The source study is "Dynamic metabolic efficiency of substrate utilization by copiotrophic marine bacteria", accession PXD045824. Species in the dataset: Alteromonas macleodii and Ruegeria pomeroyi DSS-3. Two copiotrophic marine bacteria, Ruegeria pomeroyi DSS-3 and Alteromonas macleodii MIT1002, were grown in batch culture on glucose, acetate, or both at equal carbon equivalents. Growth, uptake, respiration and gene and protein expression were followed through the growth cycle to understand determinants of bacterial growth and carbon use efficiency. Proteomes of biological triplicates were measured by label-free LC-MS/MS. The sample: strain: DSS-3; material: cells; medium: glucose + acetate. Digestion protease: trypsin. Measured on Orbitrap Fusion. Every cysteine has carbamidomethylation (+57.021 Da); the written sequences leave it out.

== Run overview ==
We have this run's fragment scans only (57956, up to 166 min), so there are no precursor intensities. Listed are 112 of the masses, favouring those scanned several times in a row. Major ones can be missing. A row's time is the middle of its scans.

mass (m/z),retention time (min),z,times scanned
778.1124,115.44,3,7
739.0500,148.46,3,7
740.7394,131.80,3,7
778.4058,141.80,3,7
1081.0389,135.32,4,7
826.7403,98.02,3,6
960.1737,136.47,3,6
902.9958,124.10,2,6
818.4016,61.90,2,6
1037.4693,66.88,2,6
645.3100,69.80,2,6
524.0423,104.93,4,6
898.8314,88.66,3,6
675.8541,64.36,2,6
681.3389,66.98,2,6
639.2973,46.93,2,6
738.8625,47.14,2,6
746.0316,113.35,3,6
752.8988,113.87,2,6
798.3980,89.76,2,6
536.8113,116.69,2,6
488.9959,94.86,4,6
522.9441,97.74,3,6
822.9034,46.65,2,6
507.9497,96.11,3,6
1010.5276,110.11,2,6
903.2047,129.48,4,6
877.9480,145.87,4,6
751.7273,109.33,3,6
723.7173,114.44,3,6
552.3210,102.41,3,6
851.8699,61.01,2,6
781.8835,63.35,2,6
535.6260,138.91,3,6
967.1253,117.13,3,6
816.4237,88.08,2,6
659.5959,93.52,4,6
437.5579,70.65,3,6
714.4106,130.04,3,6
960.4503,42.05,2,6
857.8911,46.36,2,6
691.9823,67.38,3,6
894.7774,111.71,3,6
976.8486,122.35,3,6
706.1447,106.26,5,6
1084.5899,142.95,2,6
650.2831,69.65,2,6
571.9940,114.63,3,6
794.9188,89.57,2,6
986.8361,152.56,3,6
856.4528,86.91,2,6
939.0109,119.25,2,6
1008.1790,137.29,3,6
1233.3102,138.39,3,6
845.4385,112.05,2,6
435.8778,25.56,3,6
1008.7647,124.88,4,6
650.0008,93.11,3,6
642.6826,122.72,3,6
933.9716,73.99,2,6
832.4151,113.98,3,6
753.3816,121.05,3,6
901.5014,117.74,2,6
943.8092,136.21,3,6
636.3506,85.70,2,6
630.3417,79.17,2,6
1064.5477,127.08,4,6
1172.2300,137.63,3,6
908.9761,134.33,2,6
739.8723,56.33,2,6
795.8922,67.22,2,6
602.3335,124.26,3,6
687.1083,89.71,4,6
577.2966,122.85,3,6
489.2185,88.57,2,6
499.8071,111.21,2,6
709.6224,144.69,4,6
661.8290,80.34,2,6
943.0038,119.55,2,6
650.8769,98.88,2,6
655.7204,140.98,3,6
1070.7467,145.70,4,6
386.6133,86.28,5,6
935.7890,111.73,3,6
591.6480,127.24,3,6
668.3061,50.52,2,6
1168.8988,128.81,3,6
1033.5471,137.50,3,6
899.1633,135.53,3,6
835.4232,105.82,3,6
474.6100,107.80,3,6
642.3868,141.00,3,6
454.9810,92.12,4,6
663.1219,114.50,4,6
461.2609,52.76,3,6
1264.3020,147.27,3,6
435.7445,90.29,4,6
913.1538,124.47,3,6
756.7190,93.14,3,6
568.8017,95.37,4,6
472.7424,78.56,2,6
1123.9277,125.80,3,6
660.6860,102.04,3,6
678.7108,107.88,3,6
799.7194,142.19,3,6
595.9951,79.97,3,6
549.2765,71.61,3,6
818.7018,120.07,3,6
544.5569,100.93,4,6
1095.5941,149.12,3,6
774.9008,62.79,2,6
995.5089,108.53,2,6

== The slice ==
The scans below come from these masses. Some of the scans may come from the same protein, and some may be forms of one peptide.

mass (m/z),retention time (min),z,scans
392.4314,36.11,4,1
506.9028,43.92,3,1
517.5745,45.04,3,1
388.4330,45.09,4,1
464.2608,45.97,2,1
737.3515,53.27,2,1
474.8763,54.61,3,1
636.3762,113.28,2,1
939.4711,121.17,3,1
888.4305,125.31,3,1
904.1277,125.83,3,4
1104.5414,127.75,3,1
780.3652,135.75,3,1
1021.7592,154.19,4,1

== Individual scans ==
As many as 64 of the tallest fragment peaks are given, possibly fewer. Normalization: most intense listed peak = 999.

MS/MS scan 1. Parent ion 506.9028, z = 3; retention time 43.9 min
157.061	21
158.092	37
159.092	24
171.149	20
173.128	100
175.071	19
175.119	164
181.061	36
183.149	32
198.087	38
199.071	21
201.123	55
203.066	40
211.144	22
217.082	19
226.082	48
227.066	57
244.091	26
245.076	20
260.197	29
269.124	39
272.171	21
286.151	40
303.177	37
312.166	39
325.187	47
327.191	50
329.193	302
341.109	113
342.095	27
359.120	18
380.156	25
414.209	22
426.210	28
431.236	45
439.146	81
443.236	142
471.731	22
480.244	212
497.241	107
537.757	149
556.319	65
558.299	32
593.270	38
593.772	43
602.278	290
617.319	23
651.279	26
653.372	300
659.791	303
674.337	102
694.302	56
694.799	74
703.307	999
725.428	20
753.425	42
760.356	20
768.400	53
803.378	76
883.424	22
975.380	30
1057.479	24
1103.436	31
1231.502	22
Best candidate: ISDEDREGWQQR
Estimated confidence: 0.99
Peaks accounted for: [(703.307, "y11++"), (659.791, "y10++"), (602.278, "y9++"), (480.244, "y7++"), (175.119, "y1"), (537.757, "y8++"), (674.337, "y5"), (173.128, "a2"), (803.378, "y6"), (694.799, "y11-NH3++"), (227.066, "internal DE-H2O"), (694.302, "y11-H2O++"), (201.123, "b2"), (431.236, "y3"), (593.772, "y9-H2O++ 13C"), (203.066, "internal SD"), (286.151, "y2-NH3"), (593.270, "y9-H2O++"), (303.177, "y2"), (158.092, "y1-NH3"), (651.279, "y10-NH3++"), (1057.479, "y8-NH3"), (159.092, "immonium W"), (617.319, "y4"), (471.731, "y7-NH3++"), (414.209, "y3-NH3"), (245.076, "internal DE"), (175.071, "internal SD-CO"), (217.082, "internal DE-CO")]
Another precursor seems to contribute: QDDPLNPGR/2 at m/z 506.25, with b2 244.091, y3 329.193, b3 359.120, y4 443.236, y5 556.319, y6 653.372, y7 768.400, y8 883.424

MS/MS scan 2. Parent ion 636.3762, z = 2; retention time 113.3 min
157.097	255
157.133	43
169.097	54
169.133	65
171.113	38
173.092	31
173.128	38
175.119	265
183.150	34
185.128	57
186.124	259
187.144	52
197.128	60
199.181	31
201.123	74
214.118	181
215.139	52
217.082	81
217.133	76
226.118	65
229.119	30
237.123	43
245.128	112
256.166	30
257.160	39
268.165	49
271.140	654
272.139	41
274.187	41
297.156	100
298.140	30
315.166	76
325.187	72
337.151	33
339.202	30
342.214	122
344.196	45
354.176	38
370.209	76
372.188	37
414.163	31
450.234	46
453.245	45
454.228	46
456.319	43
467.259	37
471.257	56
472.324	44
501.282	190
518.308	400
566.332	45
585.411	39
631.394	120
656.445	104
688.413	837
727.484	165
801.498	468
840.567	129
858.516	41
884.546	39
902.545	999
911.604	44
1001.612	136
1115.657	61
Best candidate: GVNVTLGLPFVR
Estimated confidence: 0.99
Peaks accounted for: [(902.545, "y8"), (688.413, "y6"), (271.140, "b3"), (801.498, "y7"), (518.308, "y4"), (175.119, "y1"), (186.124, "internal VN-CO"), (157.097, "b2"), (501.282, "y4-NH3"), (214.118, "internal VN"), (1001.612, "y9"), (342.214, "a4"), (631.394, "y5"), (245.128, "internal PF"), (297.156, "internal NVT-H2O"), (217.133, "internal PF-CO"), (315.166, "internal NVT"), (370.209, "b4"), (201.123, "internal VT"), (1115.657, "y10"), (197.128, "internal TL-H2O"), (471.257, "b5"), (215.139, "internal TL"), (187.144, "internal TL-CO"), (268.165, "internal GLP"), (454.228, "b5-NH3"), (344.196, "internal PFV"), (453.245, "b5-H2O"), (566.332, "b6-H2O"), (274.187, "y2"), (257.160, "y2-NH3"), (173.128, "internal VT-CO"), (171.113, "internal LG")]

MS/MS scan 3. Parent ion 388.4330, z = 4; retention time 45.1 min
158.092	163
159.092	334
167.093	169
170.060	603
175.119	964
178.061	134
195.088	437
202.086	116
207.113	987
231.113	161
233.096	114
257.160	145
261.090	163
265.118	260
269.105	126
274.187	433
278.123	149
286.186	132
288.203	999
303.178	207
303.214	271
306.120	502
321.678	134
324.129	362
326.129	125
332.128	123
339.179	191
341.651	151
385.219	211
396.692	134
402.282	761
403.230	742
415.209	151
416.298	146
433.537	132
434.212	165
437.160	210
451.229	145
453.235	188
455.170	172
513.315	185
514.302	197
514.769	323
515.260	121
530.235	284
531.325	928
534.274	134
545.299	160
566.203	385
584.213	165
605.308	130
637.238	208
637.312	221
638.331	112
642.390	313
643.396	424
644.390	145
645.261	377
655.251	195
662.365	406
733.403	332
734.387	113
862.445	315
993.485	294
Best candidate: AYEGHMEAMEVRK
Estimated confidence: 0.99
Peaks accounted for: [(207.113, "a2"), (531.325, "y4"), (402.282, "y3"), (306.120, "internal EGH-H2O"), (662.365, "y5"), (324.129, "internal EGH"), (733.403, "y6"), (862.445, "y7"), (993.485, "y8"), (303.214, "y2"), (385.219, "internal EVR"), (514.302, "y4-NH3"), (513.315, "y4-H2O"), (455.170, "internal EGHM"), (257.160, "y4-H2O++"), (286.186, "y2-NH3"), (326.129, "internal GHM"), (332.128, "internal MEA")]

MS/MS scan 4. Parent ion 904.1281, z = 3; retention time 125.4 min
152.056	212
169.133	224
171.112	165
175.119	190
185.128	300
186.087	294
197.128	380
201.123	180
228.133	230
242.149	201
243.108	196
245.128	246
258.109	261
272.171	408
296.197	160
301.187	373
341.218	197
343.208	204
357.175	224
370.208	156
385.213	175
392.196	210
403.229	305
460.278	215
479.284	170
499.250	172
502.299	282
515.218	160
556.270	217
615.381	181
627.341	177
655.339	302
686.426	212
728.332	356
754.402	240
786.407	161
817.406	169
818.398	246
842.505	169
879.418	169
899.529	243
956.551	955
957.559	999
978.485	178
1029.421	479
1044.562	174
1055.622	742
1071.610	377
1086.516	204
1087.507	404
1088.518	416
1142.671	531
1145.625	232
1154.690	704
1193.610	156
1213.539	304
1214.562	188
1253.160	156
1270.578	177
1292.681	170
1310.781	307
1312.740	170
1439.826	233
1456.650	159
Best candidate: TSPDHGTAFDIAGQGIANPSSLIEALK
Estimated confidence: 0.90
Peaks accounted for: [(957.559, "y9"), (1029.421, "b10"), (1071.610, "y10"), (728.332, "b15++"), (1213.539, "b12"), (357.175, "internal DIAG"), (460.278, "y4"), (243.108, "internal GQG"), (1270.578, "b13"), (1312.740, "y13"), (479.284, "y9++"), (842.505, "y8-H2O"), (515.218, "b10++"), (1253.160, "y25-NH3++")]
Another precursor seems to contribute: AAVQEGVVVGGGVALVQAGK/2 at m/z 905.01, with b3 242.149, b4 370.208, y4 403.229, b5 499.250, y5 502.299, b6 556.270, y6 615.381, b7 655.339, y10 899.529, y11 956.551, y12 1055.622, y13 1154.690, y15 1310.781, y16 1439.826

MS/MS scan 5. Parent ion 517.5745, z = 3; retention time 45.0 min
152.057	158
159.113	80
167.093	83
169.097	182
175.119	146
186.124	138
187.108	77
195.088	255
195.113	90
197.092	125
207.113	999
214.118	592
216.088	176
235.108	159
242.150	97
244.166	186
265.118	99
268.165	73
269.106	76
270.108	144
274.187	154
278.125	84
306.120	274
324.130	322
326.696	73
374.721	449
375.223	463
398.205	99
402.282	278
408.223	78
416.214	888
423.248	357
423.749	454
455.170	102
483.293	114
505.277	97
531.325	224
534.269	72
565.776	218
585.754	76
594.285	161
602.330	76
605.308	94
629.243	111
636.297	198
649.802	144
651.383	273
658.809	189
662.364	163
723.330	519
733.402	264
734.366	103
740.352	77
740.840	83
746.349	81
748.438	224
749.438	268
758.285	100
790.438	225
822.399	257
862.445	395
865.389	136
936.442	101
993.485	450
Same neutral mass as scan 3, at another charge and at about the same time. The peaks in common include that scan's y3, y4, y5, y6, y7 and y8.
Best candidate: AYEGHMEAMEVRK
Estimated confidence: 0.99
Peaks accounted for: [(207.113, "a2"), (993.485, "y8"), (862.445, "y7"), (324.130, "internal EGH"), (402.282, "y3"), (306.120, "internal EGH-H2O"), (733.402, "y6"), (531.325, "y4"), (565.776, "y9++"), (658.809, "y11++"), (662.364, "y5"), (594.285, "y10++"), (235.108, "b2"), (649.802, "y11-H2O++"), (455.170, "internal EGHM")]
Another precursor seems to contribute: VNVSGYPGDK/2 at m/z 518.26, with b2 214.118, y4 416.214, y6 636.297, y7 723.330, y8 822.399, y9 936.442

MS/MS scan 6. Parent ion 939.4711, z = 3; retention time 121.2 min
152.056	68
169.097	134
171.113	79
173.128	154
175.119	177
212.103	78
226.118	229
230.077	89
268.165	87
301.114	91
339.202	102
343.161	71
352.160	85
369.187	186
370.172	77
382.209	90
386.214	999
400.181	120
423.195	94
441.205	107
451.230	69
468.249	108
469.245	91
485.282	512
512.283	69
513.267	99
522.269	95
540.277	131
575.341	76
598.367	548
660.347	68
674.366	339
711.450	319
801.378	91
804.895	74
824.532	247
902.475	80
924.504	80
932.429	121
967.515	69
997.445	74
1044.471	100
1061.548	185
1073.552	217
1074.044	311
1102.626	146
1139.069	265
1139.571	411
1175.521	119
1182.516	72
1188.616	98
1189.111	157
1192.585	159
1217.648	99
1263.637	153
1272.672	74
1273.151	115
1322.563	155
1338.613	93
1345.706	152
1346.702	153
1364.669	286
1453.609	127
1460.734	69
Best candidate: ASGGPAVMPDRVFADGADYDLLLVPGGR
Estimated confidence: 0.99
Peaks accounted for: [(386.214, "y4"), (598.367, "y6"), (485.282, "y5"), (1139.571, "y21++ 13C"), (711.450, "y7"), (1364.669, "y27-NH3++"), (1139.069, "y21++"), (824.532, "y8"), (226.118, "internal GPA"), (1073.552, "y20++"), (369.187, "y4-NH3"), (175.119, "y1"), (1346.702, "y13 13C"), (1263.637, "y24-H2O++"), (1345.706, "y13"), (1102.626, "y10"), (169.097, "internal PA"), (540.277, "b7"), (441.205, "b6"), (1044.471, "b21-H2O++"), (1217.648, "y11"), (522.269, "b7-H2O"), (423.195, "b6-H2O"), (268.165, "internal PAV"), (352.160, "b5-H2O"), (171.113, "internal AV"), (212.103, "internal GGP"), (370.172, "b5"), (1460.734, "y14"), (512.283, "a7"), (967.515, "y18++")]

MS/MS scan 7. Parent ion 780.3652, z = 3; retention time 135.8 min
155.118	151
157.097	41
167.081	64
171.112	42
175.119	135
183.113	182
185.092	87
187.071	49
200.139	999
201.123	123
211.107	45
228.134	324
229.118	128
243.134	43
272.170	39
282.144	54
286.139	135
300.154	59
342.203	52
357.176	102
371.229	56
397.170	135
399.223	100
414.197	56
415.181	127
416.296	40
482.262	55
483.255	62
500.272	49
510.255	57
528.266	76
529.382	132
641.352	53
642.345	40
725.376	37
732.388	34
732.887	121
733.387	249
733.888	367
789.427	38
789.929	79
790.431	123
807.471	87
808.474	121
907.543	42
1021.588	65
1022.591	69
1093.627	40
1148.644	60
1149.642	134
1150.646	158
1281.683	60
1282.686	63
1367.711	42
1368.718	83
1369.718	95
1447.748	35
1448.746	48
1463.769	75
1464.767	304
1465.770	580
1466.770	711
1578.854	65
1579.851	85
Best candidate: none found

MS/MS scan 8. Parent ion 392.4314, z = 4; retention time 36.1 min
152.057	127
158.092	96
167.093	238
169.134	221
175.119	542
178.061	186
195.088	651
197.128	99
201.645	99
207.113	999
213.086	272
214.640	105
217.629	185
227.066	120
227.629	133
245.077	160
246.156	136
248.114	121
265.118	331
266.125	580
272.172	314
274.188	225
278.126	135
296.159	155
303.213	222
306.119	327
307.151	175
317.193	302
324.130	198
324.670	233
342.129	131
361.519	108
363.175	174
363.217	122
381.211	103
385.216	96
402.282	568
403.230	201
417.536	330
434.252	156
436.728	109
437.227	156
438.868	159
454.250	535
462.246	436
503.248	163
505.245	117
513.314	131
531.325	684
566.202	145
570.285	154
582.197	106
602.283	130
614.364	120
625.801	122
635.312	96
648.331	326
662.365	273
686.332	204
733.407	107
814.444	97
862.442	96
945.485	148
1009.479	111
Relative to scan 3, the neutral mass is about 15.99 Da heavier. Recurring here: that scan's y2, y3, y4, y5, y6 and y7. Moved by the same mass: scan 3's y8 to 1009.479.
Best candidate: AYEGHM[+15.9949]EAMEVRK
Estimated confidence: 0.99
Peaks accounted for: [(207.113, "a2"), (531.325, "y4"), (402.282, "y3"), (306.119, "internal EGH-H2O"), (662.365, "y5"), (303.213, "y2"), (324.130, "internal EGH"), (570.285, "y10-CH4SO++"), (945.485, "y8-CH4SO"), (513.314, "y4-H2O"), (602.283, "y10++"), (505.245, "y8++"), (1009.479, "y8"), (733.407, "y6"), (201.645, "y3++"), (862.442, "y7"), (385.216, "internal EVR")]
Another precursor seems to contribute: AGHPVPDEIGHHAAR/4 at m/z 391.70, with y1 175.119, y2 246.156, b3 266.125, y3 317.193, b4 363.175, y4 454.250, b5 462.246, y6 648.331

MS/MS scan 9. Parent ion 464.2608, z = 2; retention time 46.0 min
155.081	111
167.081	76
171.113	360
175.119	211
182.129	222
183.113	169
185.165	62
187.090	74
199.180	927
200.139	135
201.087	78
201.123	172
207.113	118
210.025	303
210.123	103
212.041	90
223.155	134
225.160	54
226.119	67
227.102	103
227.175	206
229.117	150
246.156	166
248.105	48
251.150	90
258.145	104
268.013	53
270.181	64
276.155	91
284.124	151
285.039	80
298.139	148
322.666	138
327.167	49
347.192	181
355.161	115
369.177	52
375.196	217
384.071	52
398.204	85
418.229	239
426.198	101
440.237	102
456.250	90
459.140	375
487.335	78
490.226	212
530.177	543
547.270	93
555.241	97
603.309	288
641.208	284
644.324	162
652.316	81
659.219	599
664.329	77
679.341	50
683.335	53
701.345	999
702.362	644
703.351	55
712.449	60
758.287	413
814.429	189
Best candidate: LLGPEAAEK
Estimated confidence: 0.99
Peaks accounted for: [(701.345, "y7"), (199.180, "a2"), (418.229, "y4"), (227.175, "b2"), (814.429, "y8"), (347.192, "y3"), (644.324, "y6"), (284.124, "internal GPE"), (298.139, "internal PEA"), (322.666, "y6++"), (355.161, "internal GPEA"), (258.145, "y2-H2O"), (547.270, "y5"), (276.155, "y2"), (683.335, "y7-H2O"), (369.177, "internal PEAA")]

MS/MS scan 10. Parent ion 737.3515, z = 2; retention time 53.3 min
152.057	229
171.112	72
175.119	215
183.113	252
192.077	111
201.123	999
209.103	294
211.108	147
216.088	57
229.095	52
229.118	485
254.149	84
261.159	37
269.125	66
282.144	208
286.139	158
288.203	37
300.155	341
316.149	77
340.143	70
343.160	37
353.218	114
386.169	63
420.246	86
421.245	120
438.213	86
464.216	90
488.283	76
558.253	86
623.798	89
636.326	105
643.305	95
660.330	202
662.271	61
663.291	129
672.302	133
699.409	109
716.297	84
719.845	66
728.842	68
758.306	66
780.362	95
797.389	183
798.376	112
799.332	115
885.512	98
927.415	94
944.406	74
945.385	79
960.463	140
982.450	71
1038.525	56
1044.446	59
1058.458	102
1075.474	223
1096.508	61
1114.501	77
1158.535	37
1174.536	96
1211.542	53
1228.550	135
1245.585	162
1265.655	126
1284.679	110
Best candidate: EVAVDYHGDKNNL
Estimated confidence: 0.99
Peaks accounted for: [(201.123, "a2"), (229.118, "b2"), (300.155, "b3"), (1075.474, "y9"), (282.144, "b3-H2O"), (660.330, "y6"), (797.389, "y7"), (1245.585, "y11"), (286.139, "internal AVD"), (211.108, "b2-H2O"), (1228.550, "b11"), (663.291, "b12-NH3++"), (1058.458, "y9-NH3"), (1174.536, "y10"), (643.305, "y6-NH3"), (780.362, "y7-NH3"), (488.283, "y4"), (171.112, "internal VA"), (728.842, "precursor-NH3++"), (1096.508, "b10-H2O"), (1211.542, "b11-NH3"), (229.095, "internal NN"), (343.160, "y3-NH3")]

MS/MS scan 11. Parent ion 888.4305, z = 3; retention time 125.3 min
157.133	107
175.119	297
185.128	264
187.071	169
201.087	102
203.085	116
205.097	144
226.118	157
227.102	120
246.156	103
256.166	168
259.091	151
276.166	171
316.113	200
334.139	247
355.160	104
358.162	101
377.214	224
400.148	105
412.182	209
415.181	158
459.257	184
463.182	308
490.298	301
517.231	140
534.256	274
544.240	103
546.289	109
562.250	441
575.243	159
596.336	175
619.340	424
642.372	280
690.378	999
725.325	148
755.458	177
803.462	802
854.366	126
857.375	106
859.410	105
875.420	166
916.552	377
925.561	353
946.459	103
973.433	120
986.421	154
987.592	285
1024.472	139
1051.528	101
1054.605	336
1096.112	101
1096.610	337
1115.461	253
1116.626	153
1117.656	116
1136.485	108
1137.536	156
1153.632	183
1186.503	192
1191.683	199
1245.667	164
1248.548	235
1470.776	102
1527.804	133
Best candidate: FGEEVPEGGAYGPQEEALIAELTTR
Estimated confidence: 0.99
Peaks accounted for: [(690.378, "y6"), (803.462, "y7"), (562.250, "b5"), (619.340, "y5"), (916.552, "y8"), (463.182, "b4"), (490.298, "y4"), (175.119, "y1"), (987.592, "y9"), (534.256, "a5"), (185.128, "internal AL"), (334.139, "b3"), (377.214, "y3"), (412.182, "internal GPQE"), (316.113, "internal GEE"), (276.166, "y2"), (187.071, "internal GE"), (1245.667, "y11"), (575.243, "internal PEGGAY"), (415.181, "internal GEEV"), (226.118, "internal PQ"), (1116.626, "y10"), (259.091, "internal EE"), (205.097, "b2"), (1527.804, "y14"), (973.433, "b10"), (227.102, "internal PE"), (1136.485, "b11"), (157.133, "internal AL-CO"), (355.160, "internal PQE"), (544.240, "b5-H2O"), (201.087, "internal EA"), (1470.776, "y13"), (1051.528, "y20++"), (358.162, "internal EEV")]

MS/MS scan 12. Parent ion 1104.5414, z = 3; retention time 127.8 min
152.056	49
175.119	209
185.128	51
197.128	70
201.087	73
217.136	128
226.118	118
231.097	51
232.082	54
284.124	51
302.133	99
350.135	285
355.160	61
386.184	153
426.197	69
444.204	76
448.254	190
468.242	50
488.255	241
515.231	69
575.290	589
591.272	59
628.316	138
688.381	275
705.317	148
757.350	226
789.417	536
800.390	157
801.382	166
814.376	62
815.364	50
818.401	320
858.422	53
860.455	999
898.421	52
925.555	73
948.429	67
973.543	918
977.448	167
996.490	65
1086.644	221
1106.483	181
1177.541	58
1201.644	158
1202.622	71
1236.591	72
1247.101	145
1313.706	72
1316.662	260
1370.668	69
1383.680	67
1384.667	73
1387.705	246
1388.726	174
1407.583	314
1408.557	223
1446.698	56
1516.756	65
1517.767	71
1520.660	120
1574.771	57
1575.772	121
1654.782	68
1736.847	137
Best candidate: unknown
Seems to contain ions of: AATEAFNIPCKELEGYEADDIIATLSNQAR/3 at m/z 1104.20, with y1 175.119, y4 488.255, y5 575.290, b7 705.317, y7 789.417, b8 818.401, y8 860.455, y9 973.543, y14 1516.756, y16 1736.847

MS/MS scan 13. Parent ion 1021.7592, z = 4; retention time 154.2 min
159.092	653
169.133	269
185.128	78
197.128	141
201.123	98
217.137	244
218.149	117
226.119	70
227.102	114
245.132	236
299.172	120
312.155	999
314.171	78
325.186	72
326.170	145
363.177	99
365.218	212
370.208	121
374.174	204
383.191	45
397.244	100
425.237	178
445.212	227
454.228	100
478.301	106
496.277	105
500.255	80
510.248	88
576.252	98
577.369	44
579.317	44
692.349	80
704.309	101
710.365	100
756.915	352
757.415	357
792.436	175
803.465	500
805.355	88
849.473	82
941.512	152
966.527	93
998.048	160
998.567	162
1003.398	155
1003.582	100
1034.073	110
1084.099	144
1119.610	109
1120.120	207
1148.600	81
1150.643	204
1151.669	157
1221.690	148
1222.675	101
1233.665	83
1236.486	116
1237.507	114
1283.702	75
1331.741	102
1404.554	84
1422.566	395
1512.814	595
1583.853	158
Best candidate: MLEAMQTSDDNWPVDIATALNALAPGHAFTVPEVLFAK
Estimated confidence: 0.99
Peaks accounted for: [(312.155, "internal PVD"), (159.092, "immonium W"), (1512.814, "y14"), (803.465, "y7"), (1422.566, "b12"), (757.415, "y14++ 13C"), (756.915, "y14++"), (169.133, "internal PV-CO"), (217.137, "a2"), (245.132, "b2"), (445.212, "b4"), (365.218, "y3"), (1120.120, "y22++ 13C"), (1150.643, "y10"), (374.174, "b3"), (425.237, "internal PVDI"), (792.436, "y15++"), (998.048, "y19++"), (1583.853, "y15"), (941.512, "y18++"), (1221.690, "y11"), (326.170, "internal VPE"), (1084.099, "y21++"), (197.128, "internal PV"), (370.208, "internal ALNA"), (299.172, "internal ALN"), (218.149, "y2"), (1236.486, "b11"), (227.102, "internal PE"), (1119.610, "y22++"), (478.301, "y4"), (496.277, "internal PVDIA"), (1331.741, "y26++"), (704.309, "b6"), (1003.582, "y9"), (363.177, "internal APGH"), (201.123, "y2-NH3"), (576.252, "b5"), (805.355, "b7"), (510.248, "internal PGHAF"), (1404.554, "b12-H2O"), (1233.665, "y24++"), (314.171, "internal LEA"), (185.128, "internal IA"), (226.119, "internal APG"), (577.369, "y5")]

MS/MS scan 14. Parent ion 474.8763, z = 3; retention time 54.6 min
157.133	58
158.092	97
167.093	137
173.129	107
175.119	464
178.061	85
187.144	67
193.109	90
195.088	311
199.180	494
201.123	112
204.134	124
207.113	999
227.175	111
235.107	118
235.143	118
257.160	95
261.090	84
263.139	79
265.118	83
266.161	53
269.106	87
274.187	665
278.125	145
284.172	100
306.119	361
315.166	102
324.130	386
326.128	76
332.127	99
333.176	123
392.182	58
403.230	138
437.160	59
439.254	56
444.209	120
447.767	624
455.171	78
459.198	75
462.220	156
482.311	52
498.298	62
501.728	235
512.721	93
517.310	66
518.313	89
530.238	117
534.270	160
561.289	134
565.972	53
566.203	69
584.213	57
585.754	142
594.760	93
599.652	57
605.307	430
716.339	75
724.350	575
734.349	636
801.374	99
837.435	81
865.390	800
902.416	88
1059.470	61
Against scan 5, the neutral mass is about 128.09 Da lighter. The peaks in common include that scan's b2. Shifted by that mass: that scan's y3 to 274.187 (y2 here), y4 to 403.230 (y3 here), y5 to 534.270 (y4 here), y6 to 605.307 (y5 here), y7 to 734.349 (y6 here).
Best candidate: AYEGHMEAMEVR
Estimated confidence: 0.99
Peaks accounted for: [(207.113, "a2"), (865.390, "y7"), (274.187, "y2"), (734.349, "y6"), (175.119, "y1"), (605.307, "y5"), (324.130, "internal EGH"), (306.119, "internal EGH-H2O"), (195.088, "internal GH"), (501.728, "y8++"), (534.270, "y4"), (585.754, "y10-H2O++"), (403.230, "y3"), (167.093, "internal GH-CO"), (235.107, "b2"), (530.238, "y9++"), (332.127, "internal MEA"), (158.092, "y1-NH3"), (257.160, "y2-NH3"), (594.760, "y10++"), (269.106, "internal HM"), (261.090, "internal ME"), (455.171, "internal EGHM"), (326.128, "internal GHM"), (716.339, "y6-H2O"), (1059.470, "y9")]
Another precursor seems to contribute: LIYVEEGK/2 at m/z 475.76, with y2 204.134, b2 227.175, y3 333.176, y4 462.220, y5 561.289, y6 724.350, y7 837.435

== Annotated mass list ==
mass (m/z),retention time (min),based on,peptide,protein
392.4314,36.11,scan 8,AYEGHM[+15.9949]EAMEVRK,metG
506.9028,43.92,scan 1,ISDEDREGWQQR,metG
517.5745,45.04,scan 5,AYEGHMEAMEVRK,metG
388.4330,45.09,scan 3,AYEGHMEAMEVRK,metG
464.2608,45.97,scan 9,LLGPEAAEK,ThiJ/PfpI family protein (Q5LKU3)
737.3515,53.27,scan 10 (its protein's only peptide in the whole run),EVAVDYHGDKNNL,"Transcriptional regulator, LysR family (Q5LUE4) (rests on one peptide)"
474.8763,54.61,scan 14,AYEGHMEAMEVR,metG
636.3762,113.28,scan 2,GVNVTLGLPFVR,pdxA-1
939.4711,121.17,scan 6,ASGGPAVMPDRVFADGADYDLLLVPGGR,ThiJ/PfpI family protein (Q5LKU3)
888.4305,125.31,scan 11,FGEEVPEGGAYGPQEEALIAELTTR,metG
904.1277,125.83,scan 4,TSPDHGTAFDIAGQGIANPSSLIEALK,pdxA-1
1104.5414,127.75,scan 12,no label,-
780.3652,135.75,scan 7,no label,-
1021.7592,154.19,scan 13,MLEAMQTSDDNWPVDIATALNALAPGHAFTVPEVLFAK,metG

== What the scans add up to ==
- Scans 1, 3, 5, 8, 11, 13 and 14: 5 peptides of Methionine--tRNA ligase (metG, Q5LTL1). These scans cover residues 417-441, 444-456 and 517-566 of its 572 residues.
- Scans 2 and 4: 2 peptides of 4-hydroxythreonine-4-phosphate dehydrogenase (pdxA-1, Q5LQN1). These scans cover residues 272-310 of its 319 residues.
- Scans 6 and 9: 2 peptides of ThiJ/PfpI family protein (SPOA0286, Q5LKU3). These scans cover residues 45-72 and 169-177 of its 201 residues.